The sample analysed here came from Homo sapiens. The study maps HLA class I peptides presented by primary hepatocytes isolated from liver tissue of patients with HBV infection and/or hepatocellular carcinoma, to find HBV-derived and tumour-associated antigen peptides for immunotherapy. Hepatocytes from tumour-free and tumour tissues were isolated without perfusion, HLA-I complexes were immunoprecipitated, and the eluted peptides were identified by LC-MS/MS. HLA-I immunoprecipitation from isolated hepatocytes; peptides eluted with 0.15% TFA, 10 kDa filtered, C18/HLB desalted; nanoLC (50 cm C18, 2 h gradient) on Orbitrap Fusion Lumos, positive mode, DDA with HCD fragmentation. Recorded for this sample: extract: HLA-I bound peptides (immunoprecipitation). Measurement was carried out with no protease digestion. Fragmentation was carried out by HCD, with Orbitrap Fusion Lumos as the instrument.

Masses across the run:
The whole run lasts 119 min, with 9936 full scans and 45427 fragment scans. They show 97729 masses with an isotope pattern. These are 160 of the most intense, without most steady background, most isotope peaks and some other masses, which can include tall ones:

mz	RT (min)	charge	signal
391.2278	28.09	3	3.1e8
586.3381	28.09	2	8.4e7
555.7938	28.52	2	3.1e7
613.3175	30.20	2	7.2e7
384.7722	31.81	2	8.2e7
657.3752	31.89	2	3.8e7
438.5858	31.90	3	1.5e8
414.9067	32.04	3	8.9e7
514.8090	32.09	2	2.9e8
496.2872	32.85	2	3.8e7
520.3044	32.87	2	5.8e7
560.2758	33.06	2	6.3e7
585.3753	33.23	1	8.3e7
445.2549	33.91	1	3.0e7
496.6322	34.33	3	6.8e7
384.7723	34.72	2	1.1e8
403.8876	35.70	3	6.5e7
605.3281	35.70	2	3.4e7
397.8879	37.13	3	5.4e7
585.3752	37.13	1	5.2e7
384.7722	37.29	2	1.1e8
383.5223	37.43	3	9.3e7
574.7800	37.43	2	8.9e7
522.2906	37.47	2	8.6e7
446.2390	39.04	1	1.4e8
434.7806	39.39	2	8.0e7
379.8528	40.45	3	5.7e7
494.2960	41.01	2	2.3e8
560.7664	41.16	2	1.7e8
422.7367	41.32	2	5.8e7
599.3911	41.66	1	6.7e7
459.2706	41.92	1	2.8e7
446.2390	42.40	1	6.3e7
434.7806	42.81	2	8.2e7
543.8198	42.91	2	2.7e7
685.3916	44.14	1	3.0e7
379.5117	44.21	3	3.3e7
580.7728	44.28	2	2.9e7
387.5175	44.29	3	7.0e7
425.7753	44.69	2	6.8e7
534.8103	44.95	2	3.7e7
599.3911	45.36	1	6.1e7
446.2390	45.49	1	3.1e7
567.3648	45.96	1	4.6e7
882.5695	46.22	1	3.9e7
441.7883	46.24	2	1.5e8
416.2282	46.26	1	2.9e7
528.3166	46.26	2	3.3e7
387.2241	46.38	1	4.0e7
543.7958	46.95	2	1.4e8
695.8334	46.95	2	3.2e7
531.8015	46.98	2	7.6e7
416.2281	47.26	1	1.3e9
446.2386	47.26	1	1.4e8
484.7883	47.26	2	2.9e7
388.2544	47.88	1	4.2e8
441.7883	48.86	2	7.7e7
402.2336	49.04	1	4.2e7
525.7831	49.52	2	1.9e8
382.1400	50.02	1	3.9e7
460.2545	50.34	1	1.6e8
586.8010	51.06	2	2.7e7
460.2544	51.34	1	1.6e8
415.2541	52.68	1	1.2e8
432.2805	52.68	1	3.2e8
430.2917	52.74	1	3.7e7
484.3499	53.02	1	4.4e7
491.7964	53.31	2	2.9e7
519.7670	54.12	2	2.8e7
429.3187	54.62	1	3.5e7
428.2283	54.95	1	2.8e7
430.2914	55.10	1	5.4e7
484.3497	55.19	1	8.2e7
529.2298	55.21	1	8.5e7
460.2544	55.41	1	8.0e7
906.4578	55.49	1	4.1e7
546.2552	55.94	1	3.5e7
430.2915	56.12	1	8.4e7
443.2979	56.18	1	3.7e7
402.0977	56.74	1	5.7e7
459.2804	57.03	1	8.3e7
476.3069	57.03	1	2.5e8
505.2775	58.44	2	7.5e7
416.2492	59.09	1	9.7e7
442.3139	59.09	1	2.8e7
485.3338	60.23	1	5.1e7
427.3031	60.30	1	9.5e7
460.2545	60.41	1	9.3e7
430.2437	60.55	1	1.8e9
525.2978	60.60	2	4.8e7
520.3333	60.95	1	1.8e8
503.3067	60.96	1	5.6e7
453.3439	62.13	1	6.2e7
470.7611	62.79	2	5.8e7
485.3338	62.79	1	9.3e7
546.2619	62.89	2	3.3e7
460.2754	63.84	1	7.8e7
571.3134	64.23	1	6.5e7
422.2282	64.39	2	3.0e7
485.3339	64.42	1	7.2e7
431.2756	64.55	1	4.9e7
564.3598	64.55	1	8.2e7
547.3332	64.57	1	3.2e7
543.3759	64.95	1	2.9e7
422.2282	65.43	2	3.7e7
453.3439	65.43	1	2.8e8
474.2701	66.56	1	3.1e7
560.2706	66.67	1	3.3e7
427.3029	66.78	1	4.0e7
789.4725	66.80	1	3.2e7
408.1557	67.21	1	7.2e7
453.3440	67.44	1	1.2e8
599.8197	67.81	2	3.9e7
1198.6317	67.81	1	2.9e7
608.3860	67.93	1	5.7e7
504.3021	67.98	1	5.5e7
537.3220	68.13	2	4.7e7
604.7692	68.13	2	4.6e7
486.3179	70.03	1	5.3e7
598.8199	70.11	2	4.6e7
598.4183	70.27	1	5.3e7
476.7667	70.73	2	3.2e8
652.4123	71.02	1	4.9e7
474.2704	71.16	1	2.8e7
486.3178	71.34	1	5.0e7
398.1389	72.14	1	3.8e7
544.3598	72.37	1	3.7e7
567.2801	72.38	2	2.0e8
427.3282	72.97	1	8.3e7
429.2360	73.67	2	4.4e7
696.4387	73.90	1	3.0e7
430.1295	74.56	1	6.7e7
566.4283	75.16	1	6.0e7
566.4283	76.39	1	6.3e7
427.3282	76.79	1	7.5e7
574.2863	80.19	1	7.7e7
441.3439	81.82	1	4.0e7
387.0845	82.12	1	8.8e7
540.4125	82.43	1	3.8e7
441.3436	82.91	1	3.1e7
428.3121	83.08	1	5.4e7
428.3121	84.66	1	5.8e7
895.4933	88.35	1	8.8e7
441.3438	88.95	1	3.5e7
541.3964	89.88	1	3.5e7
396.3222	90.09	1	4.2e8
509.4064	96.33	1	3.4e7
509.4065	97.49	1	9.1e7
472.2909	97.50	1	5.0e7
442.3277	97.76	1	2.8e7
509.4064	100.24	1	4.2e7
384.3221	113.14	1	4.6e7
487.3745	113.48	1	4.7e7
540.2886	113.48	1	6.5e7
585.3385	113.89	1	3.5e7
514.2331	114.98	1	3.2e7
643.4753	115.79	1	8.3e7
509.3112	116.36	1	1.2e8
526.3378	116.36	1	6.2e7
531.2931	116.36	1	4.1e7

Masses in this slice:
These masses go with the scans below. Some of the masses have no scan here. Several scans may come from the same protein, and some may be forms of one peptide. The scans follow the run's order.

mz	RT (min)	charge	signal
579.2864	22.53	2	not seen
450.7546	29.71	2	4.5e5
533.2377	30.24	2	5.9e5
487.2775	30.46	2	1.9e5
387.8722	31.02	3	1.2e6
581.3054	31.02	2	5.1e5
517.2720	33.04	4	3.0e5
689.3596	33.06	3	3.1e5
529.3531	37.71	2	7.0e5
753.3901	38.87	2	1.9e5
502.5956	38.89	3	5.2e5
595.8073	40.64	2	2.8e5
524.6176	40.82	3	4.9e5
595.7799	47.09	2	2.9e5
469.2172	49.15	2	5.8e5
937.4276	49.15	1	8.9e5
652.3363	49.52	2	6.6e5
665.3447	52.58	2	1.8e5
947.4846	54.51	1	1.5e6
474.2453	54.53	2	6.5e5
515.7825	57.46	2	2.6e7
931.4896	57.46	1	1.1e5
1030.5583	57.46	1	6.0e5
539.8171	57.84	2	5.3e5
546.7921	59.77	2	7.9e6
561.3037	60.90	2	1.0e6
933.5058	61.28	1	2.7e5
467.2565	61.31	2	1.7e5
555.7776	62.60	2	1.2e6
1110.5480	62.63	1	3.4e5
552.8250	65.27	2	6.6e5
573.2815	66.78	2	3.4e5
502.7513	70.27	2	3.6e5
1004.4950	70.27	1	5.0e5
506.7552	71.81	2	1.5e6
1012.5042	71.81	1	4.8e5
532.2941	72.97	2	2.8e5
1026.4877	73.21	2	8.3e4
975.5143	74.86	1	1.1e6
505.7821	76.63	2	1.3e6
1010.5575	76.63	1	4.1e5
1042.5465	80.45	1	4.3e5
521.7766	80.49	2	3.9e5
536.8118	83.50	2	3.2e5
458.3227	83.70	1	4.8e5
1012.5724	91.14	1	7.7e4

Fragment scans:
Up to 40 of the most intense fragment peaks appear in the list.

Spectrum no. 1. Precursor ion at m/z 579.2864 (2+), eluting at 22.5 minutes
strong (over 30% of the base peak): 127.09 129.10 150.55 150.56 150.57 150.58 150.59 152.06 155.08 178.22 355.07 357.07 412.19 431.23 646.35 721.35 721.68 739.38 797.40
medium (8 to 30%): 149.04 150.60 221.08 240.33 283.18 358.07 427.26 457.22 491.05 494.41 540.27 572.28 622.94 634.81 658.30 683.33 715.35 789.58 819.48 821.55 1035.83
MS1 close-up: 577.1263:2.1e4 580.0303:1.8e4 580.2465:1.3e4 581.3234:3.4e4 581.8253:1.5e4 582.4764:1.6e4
Suggested sequence: not identified

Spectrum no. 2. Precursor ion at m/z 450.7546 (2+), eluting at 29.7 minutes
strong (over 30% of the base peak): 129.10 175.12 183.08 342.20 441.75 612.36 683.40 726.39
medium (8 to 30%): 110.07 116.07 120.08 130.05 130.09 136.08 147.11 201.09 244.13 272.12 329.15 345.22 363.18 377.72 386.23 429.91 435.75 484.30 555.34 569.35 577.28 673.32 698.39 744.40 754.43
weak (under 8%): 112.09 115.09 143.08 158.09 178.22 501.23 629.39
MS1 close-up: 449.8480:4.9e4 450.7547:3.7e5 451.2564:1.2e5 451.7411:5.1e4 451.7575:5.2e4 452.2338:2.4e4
Suggested sequence: (ac)-SAAGARGLR
Reliability: fairly high, 95%
Protein: Mitochondrial pyruvate carrier 2 (MPC2, O95563)
Assignments:
175.12 y1
345.22 y3
629.39 y6
386.23 y8(2+)
130.05 b1
201.09 b2
272.12 b3
329.15 b4
726.39 b8
158.09 y1-NH3
484.30 y4-NH3
555.34 y5-NH3
612.36 y6-NH3
683.40 y7-NH3
342.20 y7-NH3(2+)
754.43 y8-NH3
377.72 y8-NH3(2+)
183.08 b2-H2O
244.13 a3
698.39 a8
441.75 p-H2O(2+)
115.09 internal AA-CO
143.08 internal AA
112.09 imm R-NH3

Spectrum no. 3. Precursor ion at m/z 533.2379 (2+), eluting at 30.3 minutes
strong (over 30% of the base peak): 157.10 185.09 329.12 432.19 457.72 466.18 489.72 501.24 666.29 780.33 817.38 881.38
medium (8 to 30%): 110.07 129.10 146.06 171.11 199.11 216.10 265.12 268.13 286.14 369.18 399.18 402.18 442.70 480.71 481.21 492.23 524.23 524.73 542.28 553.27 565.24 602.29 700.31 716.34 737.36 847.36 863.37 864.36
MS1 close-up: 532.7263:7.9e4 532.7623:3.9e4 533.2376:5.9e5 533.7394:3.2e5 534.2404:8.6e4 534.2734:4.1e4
Suggested sequence: SPTNTVHM(ox)Y
Reliability: high, 99%
Protein: Ubiquitin carboxyl-terminal hydrolase 8 (USP8, P40818)
Assignments:
329.12 y2
466.18 y3
565.24 y4
666.29 y5
780.33 y6
881.38 y7
489.72 y8(2+)
185.09 b2
286.14 b3
737.36 b7
369.18 b7(2+)
442.70 b8(2+)
265.12 y2-CH4SO
402.18 y3-CH4SO
602.29 y5-CH4SO
716.34 y6-CH4SO
817.38 y7-CH4SO
863.37 y7-H2O
864.36 y7-NH3
432.19 y7-H2O(2+)
457.72 y8-CH4SO(2+)
480.71 y8-H2O(2+)
481.21 y8-NH3(2+)
268.13 b3-H2O
157.10 a2
501.24 p-CH4SO(2+)
524.23 p-H2O(2+)
524.73 p-NH3(2+)
171.11 internal PT-CO
199.11 internal PT
216.10 internal TN
110.07 imm H

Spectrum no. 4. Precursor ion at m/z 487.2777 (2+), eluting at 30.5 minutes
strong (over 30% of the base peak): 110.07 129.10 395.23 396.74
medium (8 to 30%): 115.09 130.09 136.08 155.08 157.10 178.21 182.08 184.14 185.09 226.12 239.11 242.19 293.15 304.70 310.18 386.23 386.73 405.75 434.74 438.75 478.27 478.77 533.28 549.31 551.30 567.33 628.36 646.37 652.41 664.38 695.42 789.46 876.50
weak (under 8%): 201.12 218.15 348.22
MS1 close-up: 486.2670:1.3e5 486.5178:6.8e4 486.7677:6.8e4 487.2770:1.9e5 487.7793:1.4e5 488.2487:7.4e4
Suggested sequence: PSHTKIKY
Reliability: fairly high, 90%
Protein: Spliceosome-associated protein CWC15 homolog (CWC15, Q9P013)
Assignments:
182.08 y1
310.18 y2
652.41 y5
789.46 y6
395.23 y6(2+)
876.50 y7
438.75 y7(2+)
185.09 b2
551.30 b5
664.38 b6
396.74 b7(2+)
293.15 y2-NH3
386.23 y6-H2O(2+)
533.28 b5-H2O
646.37 b6-H2O
157.10 a2
478.27 p-H2O(2+)
478.77 p-NH3(2+)
239.11 internal HT
242.19 internal KI
110.07 imm H
136.08 imm Y

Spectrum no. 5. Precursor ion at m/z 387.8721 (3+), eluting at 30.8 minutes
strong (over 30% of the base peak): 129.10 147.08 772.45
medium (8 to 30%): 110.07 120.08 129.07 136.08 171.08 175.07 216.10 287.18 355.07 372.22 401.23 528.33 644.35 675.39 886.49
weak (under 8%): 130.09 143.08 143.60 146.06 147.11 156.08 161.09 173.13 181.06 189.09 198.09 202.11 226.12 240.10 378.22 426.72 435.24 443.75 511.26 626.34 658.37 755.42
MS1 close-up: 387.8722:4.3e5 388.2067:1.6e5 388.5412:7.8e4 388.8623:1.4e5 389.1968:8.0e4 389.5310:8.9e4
Suggested sequence: SSTNPFRPQK
Reliability: high, 99%
Protein: Guanine nucleotide-binding protein G(I)/G(S)/G(O) subunit gamma-5 (GNG5, P63218) (or a close relative)
Assignments:
147.11 y1
372.22 y3
528.33 y4
675.39 y5
772.45 y6
886.49 y7
443.75 y7(2+)
175.07 b2
129.10 y1-H2O
130.09 y1-NH3
658.37 y5-NH3
755.42 y6-NH3
378.22 y6-NH3(2+)
435.24 y7-NH3(2+)
147.08 a2
161.09 internal ST-CO
171.08 internal ST-H2O
189.09 internal ST
198.09 internal TN-H2O
216.10 internal TN
226.12 internal PQ
401.23 internal PFR
626.34 internal PFRPQ
120.08 imm F

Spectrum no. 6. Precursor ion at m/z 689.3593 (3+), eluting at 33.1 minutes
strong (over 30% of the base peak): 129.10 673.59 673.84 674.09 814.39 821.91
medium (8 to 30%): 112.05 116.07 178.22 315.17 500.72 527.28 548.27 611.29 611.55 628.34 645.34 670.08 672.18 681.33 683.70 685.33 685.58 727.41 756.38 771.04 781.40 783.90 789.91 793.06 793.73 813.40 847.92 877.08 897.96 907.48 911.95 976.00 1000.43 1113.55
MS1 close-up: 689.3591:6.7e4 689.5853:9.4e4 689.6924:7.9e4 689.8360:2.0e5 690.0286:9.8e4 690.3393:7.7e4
Suggested sequence: KSGAAAAAVTTETAQHAQGAKP
Reliability: fairly high, 90%
Protein: Ferrochelatase, mitochondrial (FECH, P22830)
Assignments:
116.07 y1
907.48 y9
628.34 b8
727.41 b9
783.90 b17(2+)
847.92 b18(2+)
911.95 b20(2+)
976.00 b21(2+)
611.29 y12-NH3(2+)

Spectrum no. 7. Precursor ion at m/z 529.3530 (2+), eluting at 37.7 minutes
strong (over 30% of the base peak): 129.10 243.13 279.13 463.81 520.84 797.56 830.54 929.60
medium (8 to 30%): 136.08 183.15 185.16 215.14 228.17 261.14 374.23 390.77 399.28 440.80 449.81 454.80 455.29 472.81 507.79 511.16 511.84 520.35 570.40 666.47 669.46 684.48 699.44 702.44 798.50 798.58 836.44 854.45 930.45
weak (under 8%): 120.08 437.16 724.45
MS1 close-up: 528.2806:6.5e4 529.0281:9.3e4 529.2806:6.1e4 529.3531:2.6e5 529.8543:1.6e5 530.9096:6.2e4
Suggested sequence: KVKTKVIEL
Reliability: high, 99%
Protein: ADP-ribosylation factor-binding protein GGA3 (GGA3, Q9NZ52)
Assignments:
261.14 y2
374.23 y3
702.44 y6
830.54 y7
929.60 y8
228.17 b2
684.48 b6
797.56 b7
399.28 b7(2+)
463.81 b8(2+)
243.13 y2-H2O
666.47 b6-H2O
390.77 b7-NH3(2+)
454.80 b8-H2O(2+)
520.35 p-H2O(2+)
520.84 p-NH3(2+)

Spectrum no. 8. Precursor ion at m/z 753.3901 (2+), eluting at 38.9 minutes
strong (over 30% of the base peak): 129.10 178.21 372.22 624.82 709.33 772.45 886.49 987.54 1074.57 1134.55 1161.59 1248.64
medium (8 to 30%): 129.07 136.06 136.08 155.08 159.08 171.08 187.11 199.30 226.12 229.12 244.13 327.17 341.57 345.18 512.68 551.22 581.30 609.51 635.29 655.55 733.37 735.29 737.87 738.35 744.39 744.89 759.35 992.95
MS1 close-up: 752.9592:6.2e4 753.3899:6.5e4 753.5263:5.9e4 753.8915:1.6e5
Relative to scan 5, this peptide measures about 344.17 Da heavier. Shared peaks include that scan's y3, y6 and y7.
Suggested sequence: TGVSSSTNPFRPQK
Reliability: high, 99%
Protein: Guanine nucleotide-binding protein G(I)/G(S)/G(O) subunit gamma-5 (GNG5, P63218) (or a close relative)
Assignments:
372.22 y3
772.45 y6
886.49 y7
987.54 y8
1074.57 y9
1161.59 y10
581.30 y10(2+)
1248.64 y11
624.82 y11(2+)
159.08 b2
345.18 b4
1134.55 b11
129.10 y1-H2O
327.17 b4-H2O
744.39 p-H2O(2+)
187.11 internal VS
226.12 internal PQ
244.13 internal GVS
744.89 p-H2O(2+) 13C

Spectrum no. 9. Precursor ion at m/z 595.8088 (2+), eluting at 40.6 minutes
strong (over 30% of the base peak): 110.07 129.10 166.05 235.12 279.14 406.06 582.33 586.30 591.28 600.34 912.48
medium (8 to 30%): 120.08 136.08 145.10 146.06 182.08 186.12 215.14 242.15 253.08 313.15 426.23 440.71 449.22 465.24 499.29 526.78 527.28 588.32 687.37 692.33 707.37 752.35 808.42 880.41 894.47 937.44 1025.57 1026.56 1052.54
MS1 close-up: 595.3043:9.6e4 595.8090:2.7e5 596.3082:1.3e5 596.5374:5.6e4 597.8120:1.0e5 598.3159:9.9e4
Suggested sequence: KEQLTPSQIM(ox)
Reliability: fairly high, 90%
Protein: Transcription factor A, mitochondrial (TFAM, Q00059)
Assignments:
166.05 y1
279.14 y2
591.28 y5
692.33 y6
499.29 b4
600.34 b5
912.48 b8
1025.57 b9
215.14 y2-CH4SO
527.28 y5-CH4SO
582.33 b5-H2O
894.47 b8-H2O
242.15 internal QL
313.15 internal PSQ
426.23 internal PSQI

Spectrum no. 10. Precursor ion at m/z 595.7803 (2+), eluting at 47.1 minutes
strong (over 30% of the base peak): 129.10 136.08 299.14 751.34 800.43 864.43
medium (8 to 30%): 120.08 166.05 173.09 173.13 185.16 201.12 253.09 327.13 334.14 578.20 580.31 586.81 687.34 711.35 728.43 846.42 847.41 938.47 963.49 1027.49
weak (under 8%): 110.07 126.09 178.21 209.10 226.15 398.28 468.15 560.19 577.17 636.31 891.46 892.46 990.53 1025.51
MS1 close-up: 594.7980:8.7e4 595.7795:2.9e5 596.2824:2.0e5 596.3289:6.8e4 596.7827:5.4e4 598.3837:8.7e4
Suggested sequence: YYIDRINSM(ox)
Reliability: high, 99%
Protein: Disheveled-associated activator of morphogenesis 2 (DAAM2, Q86T65)
Assignments:
166.05 y1
253.09 y2
636.31 y5
751.34 y6
864.43 y7
1027.49 y8
327.13 b2
711.35 b5
938.47 b7
1025.51 b8
687.34 y6-CH4SO
800.43 y7-CH4SO
846.42 y7-H2O
847.41 y7-NH3
963.49 y8-CH4SO
299.14 a2
136.08 imm Y

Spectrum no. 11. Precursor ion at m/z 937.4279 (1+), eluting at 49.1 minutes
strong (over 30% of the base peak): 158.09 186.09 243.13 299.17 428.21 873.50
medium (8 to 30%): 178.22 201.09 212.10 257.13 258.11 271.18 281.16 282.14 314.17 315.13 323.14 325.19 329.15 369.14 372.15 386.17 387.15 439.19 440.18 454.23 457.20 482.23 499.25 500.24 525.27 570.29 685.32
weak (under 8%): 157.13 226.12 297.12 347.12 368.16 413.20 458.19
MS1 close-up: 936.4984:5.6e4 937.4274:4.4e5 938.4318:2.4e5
Suggested sequence: NAIEAADAY
Reliability: fairly high, 95%
Protein: Stabilin-2 (STAB2, Q8WWQ8)
Assignments:
186.09 b2
299.17 b3
428.21 b4
499.25 b5
570.29 b6
685.32 b7
482.23 b5-NH3
158.09 a2
271.18 a3
258.11 internal AAD
314.17 internal AIE
329.15 internal AADA
387.15 internal EAAD

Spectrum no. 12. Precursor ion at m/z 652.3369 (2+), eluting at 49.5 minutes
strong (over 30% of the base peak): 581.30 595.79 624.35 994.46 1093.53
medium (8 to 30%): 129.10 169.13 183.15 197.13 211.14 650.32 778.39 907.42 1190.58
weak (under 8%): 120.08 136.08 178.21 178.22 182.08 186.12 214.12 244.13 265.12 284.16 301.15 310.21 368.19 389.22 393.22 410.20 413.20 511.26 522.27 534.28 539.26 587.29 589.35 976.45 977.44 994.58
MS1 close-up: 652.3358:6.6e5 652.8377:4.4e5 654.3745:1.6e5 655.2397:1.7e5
Suggested sequence: LPVSEQQERAF
Reliability: high, 99%
Protein: 26S proteasome non-ATPase regulatory subunit 13 (PSMD13, Q9UNM6)
Assignments:
393.22 y3
522.27 y4
650.32 y5
778.39 y6
907.42 y7
994.46 y8
1093.53 y9
1190.58 y10
595.79 y10(2+)
211.14 b2
310.21 b3
534.28 b9(2+)
976.45 y8-H2O
587.29 y10-NH3(2+)
183.15 a2
169.13 internal PV-CO
197.13 internal PV
284.16 internal PVS
413.20 internal PVSE
120.08 imm F

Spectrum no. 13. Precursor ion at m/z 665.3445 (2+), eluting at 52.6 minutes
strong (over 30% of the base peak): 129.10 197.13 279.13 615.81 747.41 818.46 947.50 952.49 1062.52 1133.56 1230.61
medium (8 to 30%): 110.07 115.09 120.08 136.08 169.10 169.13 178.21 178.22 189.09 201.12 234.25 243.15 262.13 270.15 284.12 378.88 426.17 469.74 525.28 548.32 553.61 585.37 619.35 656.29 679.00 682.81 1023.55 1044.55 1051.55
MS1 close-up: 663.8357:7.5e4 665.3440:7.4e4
Suggested sequence: VPADEAQARIPY
Reliability: high, 99%
Protein: 5'-3' exonuclease PLD3 (PLD3, Q8IV08)
Assignments:
279.13 y2
548.32 y4
619.35 y5
747.41 y6
818.46 y7
947.50 y8
1062.52 y9
1133.56 y10
1230.61 y11
615.81 y11(2+)
197.13 b2
469.74 b9(2+)
1051.55 b10
169.13 a2
169.10 internal PA
284.12 internal PAD
136.08 imm Y

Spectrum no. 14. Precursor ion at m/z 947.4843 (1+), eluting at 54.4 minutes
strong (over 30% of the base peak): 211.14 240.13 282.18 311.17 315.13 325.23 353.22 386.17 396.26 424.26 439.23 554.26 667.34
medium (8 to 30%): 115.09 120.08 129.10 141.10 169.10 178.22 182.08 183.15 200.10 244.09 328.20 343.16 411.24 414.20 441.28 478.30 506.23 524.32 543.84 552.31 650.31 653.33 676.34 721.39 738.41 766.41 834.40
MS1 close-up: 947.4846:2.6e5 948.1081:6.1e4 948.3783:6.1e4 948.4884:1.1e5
Suggested sequence: LPAAAQDVY
Reliability: high, 99%
Protein: Dolichyl-diphosphooligosaccharide--protein glycosyltransferase subunit 1 (RPN1, P04843)
Assignments:
182.08 y1
834.40 y8
211.14 b2
282.18 b3
353.22 b4
424.26 b5
552.31 b6
667.34 b7
766.41 b8
506.23 y4-H2O
650.31 b7-NH3
183.15 a2
325.23 a4
396.26 a5
524.32 a6
738.41 a8
240.13 internal PAA
311.17 internal PAAA
315.13 internal AQD
343.16 internal QDV
386.17 internal AAQD
414.20 internal AQDV
439.23 internal PAAAQ
554.26 internal PAAAQD

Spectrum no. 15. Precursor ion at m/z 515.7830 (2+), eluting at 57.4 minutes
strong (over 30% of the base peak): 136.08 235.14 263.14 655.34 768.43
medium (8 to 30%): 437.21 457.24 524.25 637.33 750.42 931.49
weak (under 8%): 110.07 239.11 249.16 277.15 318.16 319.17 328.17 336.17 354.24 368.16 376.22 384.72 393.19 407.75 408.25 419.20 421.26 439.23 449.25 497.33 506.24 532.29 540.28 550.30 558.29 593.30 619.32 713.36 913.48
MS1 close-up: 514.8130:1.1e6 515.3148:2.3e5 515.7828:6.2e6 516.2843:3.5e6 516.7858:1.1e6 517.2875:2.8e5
Suggested sequence: VYLPTHTSL
Reliability: high, 99%
Protein: E3 ubiquitin-protein ligase MYLIP (MYLIP, Q8WY64)
Assignments:
457.24 y4
558.29 y5
655.34 y6
328.17 y6(2+)
768.43 y7
384.72 y7(2+)
931.49 y8
263.14 b2
376.22 b3
439.23 y4-H2O
540.28 y5-H2O
637.33 y6-H2O
319.17 y6-H2O(2+)
750.42 y7-H2O
913.48 y8-H2O
235.14 a2
239.11 internal TH
249.16 internal YL-CO
277.15 internal YL
318.16 internal PTH-H2O
336.17 internal PTH
437.21 internal PTHT
449.25 internal LPTH
524.25 internal PTHTS
110.07 imm H
136.08 imm Y

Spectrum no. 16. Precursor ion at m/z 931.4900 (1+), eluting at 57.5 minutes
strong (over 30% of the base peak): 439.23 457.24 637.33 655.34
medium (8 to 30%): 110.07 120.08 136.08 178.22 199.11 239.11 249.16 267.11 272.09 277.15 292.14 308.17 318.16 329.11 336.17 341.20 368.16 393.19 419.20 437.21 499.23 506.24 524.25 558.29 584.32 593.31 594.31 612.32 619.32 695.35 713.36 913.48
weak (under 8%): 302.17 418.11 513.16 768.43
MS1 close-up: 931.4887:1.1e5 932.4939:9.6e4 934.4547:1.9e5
Against scan 15, the neutral mass is about 99.07 Da lighter. The peaks in common include scan 15's y4, y5, y6 and y7. Shifted by that mass: that scan's b3 to 277.15 (b2 here).
Suggested sequence: YLPTHTSL
Reliability: high, 98%
Protein: E3 ubiquitin-protein ligase MYLIP (MYLIP, Q8WY64)
Assignments:
457.24 y4
558.29 y5
655.34 y6
768.43 y7
277.15 b2
612.32 b5
713.36 b6
302.17 y3-H2O
439.23 y4-H2O
637.33 y6-H2O
594.31 b5-H2O
695.35 b6-H2O
249.16 a2
584.32 a5
913.48 p-H2O
199.11 internal PT
239.11 internal TH
318.16 internal PTH-H2O
336.17 internal PTH
437.21 internal PTHT
524.25 internal PTHTS
110.07 imm H
136.08 imm Y

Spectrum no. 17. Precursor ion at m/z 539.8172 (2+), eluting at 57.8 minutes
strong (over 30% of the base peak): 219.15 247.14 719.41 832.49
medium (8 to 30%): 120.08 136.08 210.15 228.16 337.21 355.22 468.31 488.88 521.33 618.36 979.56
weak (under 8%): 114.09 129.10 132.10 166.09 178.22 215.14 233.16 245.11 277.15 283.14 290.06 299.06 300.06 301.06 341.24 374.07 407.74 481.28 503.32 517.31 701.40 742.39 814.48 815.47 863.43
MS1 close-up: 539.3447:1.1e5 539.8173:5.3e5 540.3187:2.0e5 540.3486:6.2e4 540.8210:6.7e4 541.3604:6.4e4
Suggested sequence: VFLTTRQTL
Reliability: high, 99%
Protein: BTB/POZ domain-containing protein KCTD17 (KCTD17, Q8N5Z5)
Assignments:
132.10 y1
517.31 y4
618.36 y5
719.41 y6
832.49 y7
979.56 y8
247.14 b2
114.09 y1-H2O
215.14 y2-H2O
814.48 y7-H2O
407.74 y7-H2O(2+)
481.28 y8-H2O(2+)
701.40 b6-NH3
219.15 a2
120.08 imm F

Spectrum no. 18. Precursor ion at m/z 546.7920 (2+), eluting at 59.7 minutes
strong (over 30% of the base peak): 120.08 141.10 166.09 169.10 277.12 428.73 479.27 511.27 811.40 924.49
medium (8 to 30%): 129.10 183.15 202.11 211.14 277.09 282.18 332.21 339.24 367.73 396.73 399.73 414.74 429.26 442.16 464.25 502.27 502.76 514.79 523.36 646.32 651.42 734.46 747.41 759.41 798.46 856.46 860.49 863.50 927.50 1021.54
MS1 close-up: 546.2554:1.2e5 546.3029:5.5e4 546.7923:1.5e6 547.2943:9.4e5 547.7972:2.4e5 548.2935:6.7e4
Suggested sequence: APLKLQM(ox)EF
Reliability: high, 99%
Protein: Proteasome maturation protein (POMP, Q9Y244)
Assignments:
166.09 y1
442.16 y3
811.40 y6
924.49 y7
1021.54 y8
511.27 y8(2+)
169.10 b2
282.18 b3
523.36 b5
651.42 b6
798.46 b7
399.73 b7(2+)
927.50 b8
464.25 b8(2+)
277.12 y2-H2O
747.41 y6-CH4SO
860.49 y7-CH4SO
479.27 y8-CH4SO(2+)
502.27 y8-H2O(2+)
502.76 y8-NH3(2+)
734.46 b7-CH4SO
863.50 b8-CH4SO
141.10 a2
514.79 p-CH4SO(2+)
183.15 internal PL-CO
211.14 internal PL
277.09 internal M(ox)E
339.24 internal PLK
120.08 imm F

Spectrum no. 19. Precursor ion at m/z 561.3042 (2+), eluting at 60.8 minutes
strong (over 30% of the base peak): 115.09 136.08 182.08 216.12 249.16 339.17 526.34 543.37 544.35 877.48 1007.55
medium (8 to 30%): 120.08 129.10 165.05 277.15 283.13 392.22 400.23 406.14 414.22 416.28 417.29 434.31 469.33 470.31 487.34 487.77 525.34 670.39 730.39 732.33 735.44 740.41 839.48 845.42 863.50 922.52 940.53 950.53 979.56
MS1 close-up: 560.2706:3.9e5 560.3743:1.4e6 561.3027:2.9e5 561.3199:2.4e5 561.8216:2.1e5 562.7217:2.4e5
Suggested sequence: FPPREIVTY
Reliability: fairly high, 90%
Protein: Cytoplasmic dynein 1 intermediate chain 2 (DYNC1I2, Q13409)
Assignments:
182.08 y1
283.13 y2
877.48 y7
487.77 y8(2+)
740.41 b6
839.48 b7
940.53 b8
922.52 b8-H2O
120.08 imm F
136.08 imm Y

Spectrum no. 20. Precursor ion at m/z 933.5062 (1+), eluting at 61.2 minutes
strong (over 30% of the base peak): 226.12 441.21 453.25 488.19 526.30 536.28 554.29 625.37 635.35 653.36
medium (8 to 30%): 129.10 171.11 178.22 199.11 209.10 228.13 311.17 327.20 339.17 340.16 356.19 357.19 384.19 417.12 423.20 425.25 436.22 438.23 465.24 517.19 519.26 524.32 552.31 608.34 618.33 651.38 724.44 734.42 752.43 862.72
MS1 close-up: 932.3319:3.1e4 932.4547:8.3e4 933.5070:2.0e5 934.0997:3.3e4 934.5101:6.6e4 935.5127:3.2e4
Suggested sequence: TPQGGIVVY
Reliability: high, 99%
Protein: Kelch domain-containing protein 4 (KLHDC4, Q8TBB5)
Assignments:
199.11 b2
384.19 b4
441.21 b5
554.29 b6
653.36 b7
752.43 b8
423.20 b5-H2O
536.28 b6-H2O
635.35 b7-H2O
734.42 b8-H2O
171.11 a2
356.19 a4
526.30 a6
625.37 a7
724.44 a8
228.13 internal GGI
327.20 internal GGIV
340.16 internal PQGG
453.25 internal PQGGI
552.31 internal PQGGIV

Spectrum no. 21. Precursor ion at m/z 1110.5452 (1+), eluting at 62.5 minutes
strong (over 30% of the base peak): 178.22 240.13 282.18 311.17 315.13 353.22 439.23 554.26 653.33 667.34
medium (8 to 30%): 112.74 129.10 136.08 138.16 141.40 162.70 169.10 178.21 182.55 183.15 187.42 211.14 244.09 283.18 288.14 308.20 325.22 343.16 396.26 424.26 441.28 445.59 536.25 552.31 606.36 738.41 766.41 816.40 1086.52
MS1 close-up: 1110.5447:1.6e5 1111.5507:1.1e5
Against scan 14, the neutral mass is about 163.06 Da heavier. The peaks in common include that scan's b2, b3, b4, b5, b6, b7 and b8.
Suggested sequence: LPAAAQDVYY
Reliability: high, 99%
Protein: Dolichyl-diphosphooligosaccharide--protein glycosyltransferase subunit 1 (RPN1, P04843)
Assignments:
211.14 b2
282.18 b3
353.22 b4
424.26 b5
552.31 b6
667.34 b7
766.41 b8
183.15 a2
325.22 a4
396.26 a5
738.41 a8
240.13 internal PAA
311.17 internal PAAA
315.13 internal AQD
343.16 internal QDV
439.23 internal PAAAQ
554.26 internal PAAAQD
136.08 imm Y

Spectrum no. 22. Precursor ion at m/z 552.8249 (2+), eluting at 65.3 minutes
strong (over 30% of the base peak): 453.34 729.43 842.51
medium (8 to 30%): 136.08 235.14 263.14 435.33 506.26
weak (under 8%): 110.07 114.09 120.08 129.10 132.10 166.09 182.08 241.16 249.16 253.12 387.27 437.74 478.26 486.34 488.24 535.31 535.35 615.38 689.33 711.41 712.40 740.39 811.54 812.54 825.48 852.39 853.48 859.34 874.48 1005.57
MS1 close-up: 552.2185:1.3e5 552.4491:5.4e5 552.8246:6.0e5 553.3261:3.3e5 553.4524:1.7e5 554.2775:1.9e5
Suggested sequence: VYINEVRVI
Reliability: high, 99%
Protein: Protein virilizer homolog (VIRMA, Q69YN4)
Assignments:
132.10 y1
387.27 y3
486.34 y4
615.38 y5
729.43 y6
842.51 y7
1005.57 y8
263.14 b2
874.48 b7
437.74 b7(2+)
114.09 y1-H2O
711.41 y6-H2O
712.40 y6-NH3
825.48 y7-NH3
235.14 a2
136.08 imm Y

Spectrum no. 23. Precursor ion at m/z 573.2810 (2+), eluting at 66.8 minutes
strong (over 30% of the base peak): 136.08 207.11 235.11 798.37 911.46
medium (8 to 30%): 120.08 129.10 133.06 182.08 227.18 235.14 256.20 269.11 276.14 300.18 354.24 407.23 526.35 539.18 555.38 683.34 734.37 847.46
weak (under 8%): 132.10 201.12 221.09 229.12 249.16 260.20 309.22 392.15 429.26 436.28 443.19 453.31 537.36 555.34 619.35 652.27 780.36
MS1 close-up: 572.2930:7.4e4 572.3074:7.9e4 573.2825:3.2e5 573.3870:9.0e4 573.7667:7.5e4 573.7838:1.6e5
Suggested sequence: AYIDFEM(ox)KI
Reliability: high, 99%
Protein: Spliceosome associated factor 3, U4/U6 recycling protein (SART3, Q15020)
Assignments:
132.10 y1
260.20 y2
407.23 y3
683.34 y5
798.37 y6
911.46 y7
235.11 b2
619.35 y5-CH4SO
734.37 y6-CH4SO
780.36 y6-H2O
847.46 y7-CH4SO
207.11 a2
201.12 internal ID-CO
229.12 internal ID
276.14 internal M(ox)K
392.15 internal DFE
539.18 internal DFEM(ox)
120.08 imm F
136.08 imm Y

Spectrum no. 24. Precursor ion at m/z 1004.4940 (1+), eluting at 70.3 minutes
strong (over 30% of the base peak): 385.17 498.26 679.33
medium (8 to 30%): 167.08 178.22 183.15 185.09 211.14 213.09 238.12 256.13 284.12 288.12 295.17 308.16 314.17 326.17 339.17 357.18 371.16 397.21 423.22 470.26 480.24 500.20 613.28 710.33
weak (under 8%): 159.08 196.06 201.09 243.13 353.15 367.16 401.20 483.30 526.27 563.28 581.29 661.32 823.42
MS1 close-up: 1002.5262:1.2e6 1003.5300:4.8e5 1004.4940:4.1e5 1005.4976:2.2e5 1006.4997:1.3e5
Suggested sequence: DPLPSAELY
Reliability: high, 99%
Protein: Probable bifunctional dTTP/UTP pyrophosphatase/methyltransferase protein (ASMTL, O95671)
Assignments:
295.17 y2
679.33 y6
213.09 b2
326.17 b3
423.22 b4
581.29 b6
710.33 b7
823.42 b8
661.32 y6-H2O
563.28 b6-H2O
185.09 a2
238.12 internal PSA-H2O
256.13 internal PSA
288.12 internal SAE
314.17 internal AEL
385.17 internal PSAE
401.20 internal SAEL
498.26 internal PSAEL

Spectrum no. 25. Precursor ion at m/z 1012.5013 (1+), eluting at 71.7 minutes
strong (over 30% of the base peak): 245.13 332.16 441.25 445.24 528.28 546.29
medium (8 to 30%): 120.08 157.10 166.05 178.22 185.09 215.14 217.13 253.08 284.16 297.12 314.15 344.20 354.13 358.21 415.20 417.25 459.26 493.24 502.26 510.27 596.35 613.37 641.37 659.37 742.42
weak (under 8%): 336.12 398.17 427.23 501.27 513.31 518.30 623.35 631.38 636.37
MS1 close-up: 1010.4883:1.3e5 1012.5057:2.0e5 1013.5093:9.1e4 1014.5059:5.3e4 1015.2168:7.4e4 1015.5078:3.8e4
Suggested sequence: SPFLTITSM(ox)
Reliability: high, 99%
Protein: Dolichyl-diphosphooligosaccharide--protein glycosyltransferase subunit 1 (RPN1, P04843)
Assignments:
166.05 y1
253.08 y2
354.13 y3
185.09 b2
332.16 b3
445.24 b4
546.29 b5
659.37 b6
336.12 y3-H2O
427.23 b4-H2O
528.28 b5-H2O
641.37 b6-H2O
742.42 b7-H2O
157.10 a2
417.25 a4
518.30 a5
631.38 a6
215.14 internal LT
217.13 internal PF-CO
245.13 internal PF
358.21 internal PFL
459.26 internal PFLT
120.08 imm F

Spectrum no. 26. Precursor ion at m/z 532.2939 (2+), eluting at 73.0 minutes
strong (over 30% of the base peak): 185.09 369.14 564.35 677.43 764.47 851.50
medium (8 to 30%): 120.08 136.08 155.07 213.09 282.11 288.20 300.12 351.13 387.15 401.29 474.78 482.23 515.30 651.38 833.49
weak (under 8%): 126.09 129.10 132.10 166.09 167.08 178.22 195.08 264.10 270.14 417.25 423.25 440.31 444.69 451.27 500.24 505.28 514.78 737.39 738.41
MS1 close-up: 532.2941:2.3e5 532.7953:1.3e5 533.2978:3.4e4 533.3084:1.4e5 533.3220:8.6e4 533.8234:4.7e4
Suggested sequence: DPSSIYLRI
Reliability: high, 99%
Protein: HEAT repeat-containing protein 5B (HEATR5B, Q9P2D3)
Assignments:
132.10 y1
288.20 y2
401.29 y3
564.35 y4
677.43 y5
764.47 y6
851.50 y7
474.78 y8(2+)
213.09 b2
300.12 b3
387.15 b4
500.24 b5
833.49 y7-H2O
417.25 y7-H2O(2+)
195.08 b2-H2O
282.11 b3-H2O
369.14 b4-H2O
482.23 b5-H2O
185.09 a2
136.08 imm Y

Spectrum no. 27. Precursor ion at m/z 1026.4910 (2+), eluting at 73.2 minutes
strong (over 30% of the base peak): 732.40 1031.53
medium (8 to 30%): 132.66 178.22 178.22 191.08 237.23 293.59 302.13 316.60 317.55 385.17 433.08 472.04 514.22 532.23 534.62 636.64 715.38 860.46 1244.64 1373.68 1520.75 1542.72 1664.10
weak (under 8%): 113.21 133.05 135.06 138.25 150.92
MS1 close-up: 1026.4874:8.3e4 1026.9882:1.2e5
Suggested sequence: (ac)-TSATEFENVGNQPPYSRI
Reliability: fairly high, 90%
Protein: Spectrin beta chain, erythrocytic (SPTB, P11277)
Assignments:
732.40 y6
860.46 y7
1031.53 y9
1244.64 y11
1373.68 y12
1520.75 y13
302.13 b3
532.23 b5
715.38 y6-NH3
385.17 b4-H2O
514.22 b5-H2O

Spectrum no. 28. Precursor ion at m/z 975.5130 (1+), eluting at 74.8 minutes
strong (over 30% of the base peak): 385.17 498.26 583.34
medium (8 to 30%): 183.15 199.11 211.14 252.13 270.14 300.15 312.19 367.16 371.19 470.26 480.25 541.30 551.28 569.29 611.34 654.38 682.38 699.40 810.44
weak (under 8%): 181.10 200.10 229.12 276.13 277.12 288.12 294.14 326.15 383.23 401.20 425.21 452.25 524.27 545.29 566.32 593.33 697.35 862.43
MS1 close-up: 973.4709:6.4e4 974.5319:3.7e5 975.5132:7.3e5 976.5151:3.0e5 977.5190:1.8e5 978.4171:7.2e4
Suggested sequence: LPTADIAQF
Reliability: medium, 80%
Other possibilities: TPLDAIAQF - very low, 20%
More than one peptide fits the precursor and some of the fragments.
Protein: ADP-ribosylation factor GTPase-activating protein 2 (ARFGAP2, Q8N6H7), if the peptide is right
Assignments, assuming the first:
294.14 y2
862.43 y8
211.14 b2
312.19 b3
383.23 b4
498.26 b5
611.34 b6
682.38 b7
810.44 b8
276.13 y2-H2O
480.25 b5-H2O
593.33 b6-H2O
183.15 a2
470.26 a5
583.34 a6
654.38 a7
252.13 internal PTA-H2O
270.14 internal PTA
288.12 internal TAD
300.15 internal ADI
371.19 internal ADIA
385.17 internal PTAD
401.20 internal TADI
569.29 internal PTADIA

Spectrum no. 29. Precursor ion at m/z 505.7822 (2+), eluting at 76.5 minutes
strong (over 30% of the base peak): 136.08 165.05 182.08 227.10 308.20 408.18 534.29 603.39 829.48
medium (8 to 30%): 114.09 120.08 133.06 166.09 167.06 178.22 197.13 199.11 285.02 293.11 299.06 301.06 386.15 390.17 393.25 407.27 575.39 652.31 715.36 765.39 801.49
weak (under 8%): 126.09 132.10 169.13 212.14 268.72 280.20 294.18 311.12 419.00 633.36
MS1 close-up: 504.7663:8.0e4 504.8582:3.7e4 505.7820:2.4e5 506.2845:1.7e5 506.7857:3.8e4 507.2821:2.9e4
Suggested sequence: VPVPPLPEY
Reliability: high, 99%
Protein: ATP synthase peripheral stalk subunit b, mitochondrial (ATP5PB, P24539)
Assignments:
182.08 y1
311.12 y2
408.18 y3
715.36 y6
197.13 b2
393.25 b4
603.39 b6
829.48 b8
293.11 y2-H2O
390.17 y3-H2O
169.13 a2
575.39 a6
801.49 a8
199.11 internal PE-CO
227.10 internal PE
294.18 internal PVP
308.20 internal PPL
407.27 internal VPPL
534.29 internal PPLPE
136.08 imm Y

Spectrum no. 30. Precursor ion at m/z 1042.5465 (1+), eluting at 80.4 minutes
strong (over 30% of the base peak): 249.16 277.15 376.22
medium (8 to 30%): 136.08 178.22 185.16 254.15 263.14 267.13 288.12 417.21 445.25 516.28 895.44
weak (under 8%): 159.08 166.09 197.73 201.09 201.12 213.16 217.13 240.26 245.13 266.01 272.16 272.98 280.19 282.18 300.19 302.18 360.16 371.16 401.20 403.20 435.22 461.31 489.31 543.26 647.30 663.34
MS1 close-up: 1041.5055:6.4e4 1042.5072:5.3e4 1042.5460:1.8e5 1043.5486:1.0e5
Suggested sequence: IYVISAETF
Reliability: high, 99%
Protein: ATP synthase peripheral stalk subunit b, mitochondrial (ATP5PB, P24539)
Assignments:
166.09 y1
267.13 y2
277.15 b2
376.22 b3
489.31 b4
249.16 a2
461.31 a4
159.08 internal SA
185.16 internal VI-CO
201.09 internal AE
201.12 internal IS
213.16 internal VI
254.15 internal ISA-H2O
263.14 internal YV
272.16 internal ISA
282.18 internal VIS-H2O
288.12 internal SAE
300.19 internal VIS
401.20 internal ISAE
136.08 imm Y

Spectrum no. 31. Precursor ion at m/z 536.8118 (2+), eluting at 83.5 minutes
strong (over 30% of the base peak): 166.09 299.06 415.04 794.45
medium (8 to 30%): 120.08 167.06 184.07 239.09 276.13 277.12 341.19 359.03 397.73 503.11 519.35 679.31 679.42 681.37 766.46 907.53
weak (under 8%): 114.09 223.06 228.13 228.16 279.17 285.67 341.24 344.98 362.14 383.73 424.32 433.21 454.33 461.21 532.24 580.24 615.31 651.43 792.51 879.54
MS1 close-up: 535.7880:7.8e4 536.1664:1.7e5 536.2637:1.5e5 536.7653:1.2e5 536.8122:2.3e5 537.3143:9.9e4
Suggested sequence: DPARIQLIF
Reliability: fairly high, 90%
Protein: Spliceosome associated factor 3, U4/U6 recycling protein (SART3, Q15020)
Assignments:
166.09 y1
279.17 y2
681.37 b6
341.19 b6(2+)
794.45 b7
397.73 b7(2+)
907.53 b8
766.46 a7
879.54 a8
679.42 internal PARIQL
120.08 imm F

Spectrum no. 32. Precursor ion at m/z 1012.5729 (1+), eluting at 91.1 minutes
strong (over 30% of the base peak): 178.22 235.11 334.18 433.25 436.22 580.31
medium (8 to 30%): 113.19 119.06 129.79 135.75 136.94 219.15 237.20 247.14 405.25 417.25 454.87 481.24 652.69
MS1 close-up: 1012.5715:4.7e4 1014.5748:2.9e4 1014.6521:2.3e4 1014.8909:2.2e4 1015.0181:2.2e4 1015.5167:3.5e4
Suggested sequence: AYVVFVTTL
Reliability: fairly high, 95%
Protein: HEAT repeat-containing protein 5B (HEATR5B, Q9P2D3)
Assignments:
235.11 b2
334.18 b3
433.25 b4
580.31 b5
405.25 a4
219.15 internal VF-CO
247.14 internal VF

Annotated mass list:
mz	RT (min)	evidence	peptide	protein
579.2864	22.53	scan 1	unknown	-
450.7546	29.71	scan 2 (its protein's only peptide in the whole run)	(ac)-SAAGARGLR	MPC2 (rests on one peptide)
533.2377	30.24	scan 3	SPTNTVHM(ox)Y	USP8
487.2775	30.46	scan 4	PSHTKIKY	CWC15
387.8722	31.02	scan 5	SSTNPFRPQK	GNG5 (or a close relative)
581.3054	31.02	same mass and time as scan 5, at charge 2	SSTNPFRPQK	GNG5 (or a close relative)
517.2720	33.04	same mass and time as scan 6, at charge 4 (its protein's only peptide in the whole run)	KSGAAAAAVTTETAQHAQGAKP	FECH (rests on one peptide)
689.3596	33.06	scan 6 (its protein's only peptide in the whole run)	KSGAAAAAVTTETAQHAQGAKP	FECH (rests on one peptide)
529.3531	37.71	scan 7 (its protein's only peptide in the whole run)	KVKTKVIEL	GGA3 (rests on one peptide)
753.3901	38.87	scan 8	TGVSSSTNPFRPQK	GNG5 (or a close relative)
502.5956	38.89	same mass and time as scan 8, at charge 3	TGVSSSTNPFRPQK	GNG5 (or a close relative)
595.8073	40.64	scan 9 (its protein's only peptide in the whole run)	KEQLTPSQIM(ox)	TFAM (rests on one peptide)
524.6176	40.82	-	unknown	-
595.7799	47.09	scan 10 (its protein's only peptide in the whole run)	YYIDRINSM(ox)	DAAM2 (rests on one peptide)
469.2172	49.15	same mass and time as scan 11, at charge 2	NAIEAADAY	STAB2
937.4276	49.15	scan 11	NAIEAADAY	STAB2
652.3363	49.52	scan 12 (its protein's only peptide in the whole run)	LPVSEQQERAF	PSMD13 (rests on one peptide)
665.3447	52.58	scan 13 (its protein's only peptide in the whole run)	VPADEAQARIPY	PLD3 (rests on one peptide)
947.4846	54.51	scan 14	LPAAAQDVY	RPN1
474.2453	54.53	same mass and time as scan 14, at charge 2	LPAAAQDVY	RPN1
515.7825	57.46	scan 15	VYLPTHTSL	MYLIP
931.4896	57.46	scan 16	YLPTHTSL	MYLIP
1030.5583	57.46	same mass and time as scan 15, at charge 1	VYLPTHTSL	MYLIP
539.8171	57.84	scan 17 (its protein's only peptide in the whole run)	VFLTTRQTL	KCTD17 (rests on one peptide)
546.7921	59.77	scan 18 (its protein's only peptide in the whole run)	APLKLQM(ox)EF	POMP (rests on one peptide)
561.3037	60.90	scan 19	FPPREIVTY	DYNC1I2
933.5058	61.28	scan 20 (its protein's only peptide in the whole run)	TPQGGIVVY	KLHDC4 (rests on one peptide)
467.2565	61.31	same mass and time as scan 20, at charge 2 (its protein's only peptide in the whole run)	TPQGGIVVY	KLHDC4 (rests on one peptide)
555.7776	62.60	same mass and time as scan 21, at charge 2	LPAAAQDVYY	RPN1
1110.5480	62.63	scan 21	LPAAAQDVYY	RPN1
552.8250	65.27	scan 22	VYINEVRVI	VIRMA
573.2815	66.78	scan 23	AYIDFEM(ox)KI	SART3
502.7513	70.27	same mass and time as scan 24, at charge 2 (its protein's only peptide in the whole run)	DPLPSAELY	ASMTL (rests on one peptide)
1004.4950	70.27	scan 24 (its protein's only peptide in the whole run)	DPLPSAELY	ASMTL (rests on one peptide)
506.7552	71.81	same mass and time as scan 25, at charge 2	SPFLTITSM(ox)	RPN1
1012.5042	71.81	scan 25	SPFLTITSM(ox)	RPN1
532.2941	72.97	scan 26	DPSSIYLRI	HEATR5B
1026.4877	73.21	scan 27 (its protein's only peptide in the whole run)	(ac)-TSATEFENVGNQPPYSRI	SPTB (rests on one peptide)
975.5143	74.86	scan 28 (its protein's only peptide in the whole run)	LPTADIAQF (uncertain)	ARFGAP2, if the peptide is right (rests on one peptide)
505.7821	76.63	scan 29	VPVPPLPEY	ATP5PB
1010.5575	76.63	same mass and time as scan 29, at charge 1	VPVPPLPEY	ATP5PB
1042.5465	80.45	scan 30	IYVISAETF	ATP5PB
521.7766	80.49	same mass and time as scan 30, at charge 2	IYVISAETF	ATP5PB
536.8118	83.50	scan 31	DPARIQLIF	SART3
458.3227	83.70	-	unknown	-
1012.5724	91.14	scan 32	AYVVFVTTL	HEATR5B

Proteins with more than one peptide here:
- Scans 5 and 8: 2 peptides of Guanine nucleotide-binding protein G(I)/G(S)/G(O) subunit gamma-5 (GNG5, P63218). These scans cover residues 50-63 of its 68 residues. Each could also come from a close relative.
- Scans 14, 21 and 25: 3 peptides of Dolichyl-diphosphooligosaccharide--protein glycosyltransferase subunit 1 (RPN1, P04843). These scans cover residues 222-230 and 284-293 of its 607 residues.
- Scans 15 and 16: 2 peptides of E3 ubiquitin-protein ligase MYLIP (MYLIP, Q8WY64). These scans cover residues 431-439 of its 445 residues.
- Scans 23 and 31: 2 peptides of Spliceosome associated factor 3, U4/U6 recycling protein (SART3, Q15020). These scans cover residues 315-323 and 325-333 of its 963 residues.
- Scans 26 and 32: 2 peptides of HEAT repeat-containing protein 5B (HEATR5B, Q9P2D3). These scans cover residues 310-318 and 756-764 of its 2071 residues.
- Scans 29 and 30: 2 peptides of ATP synthase peripheral stalk subunit b, mitochondrial (ATP5PB, P24539). These scans cover residues 42-50 and 92-100 of its 256 residues.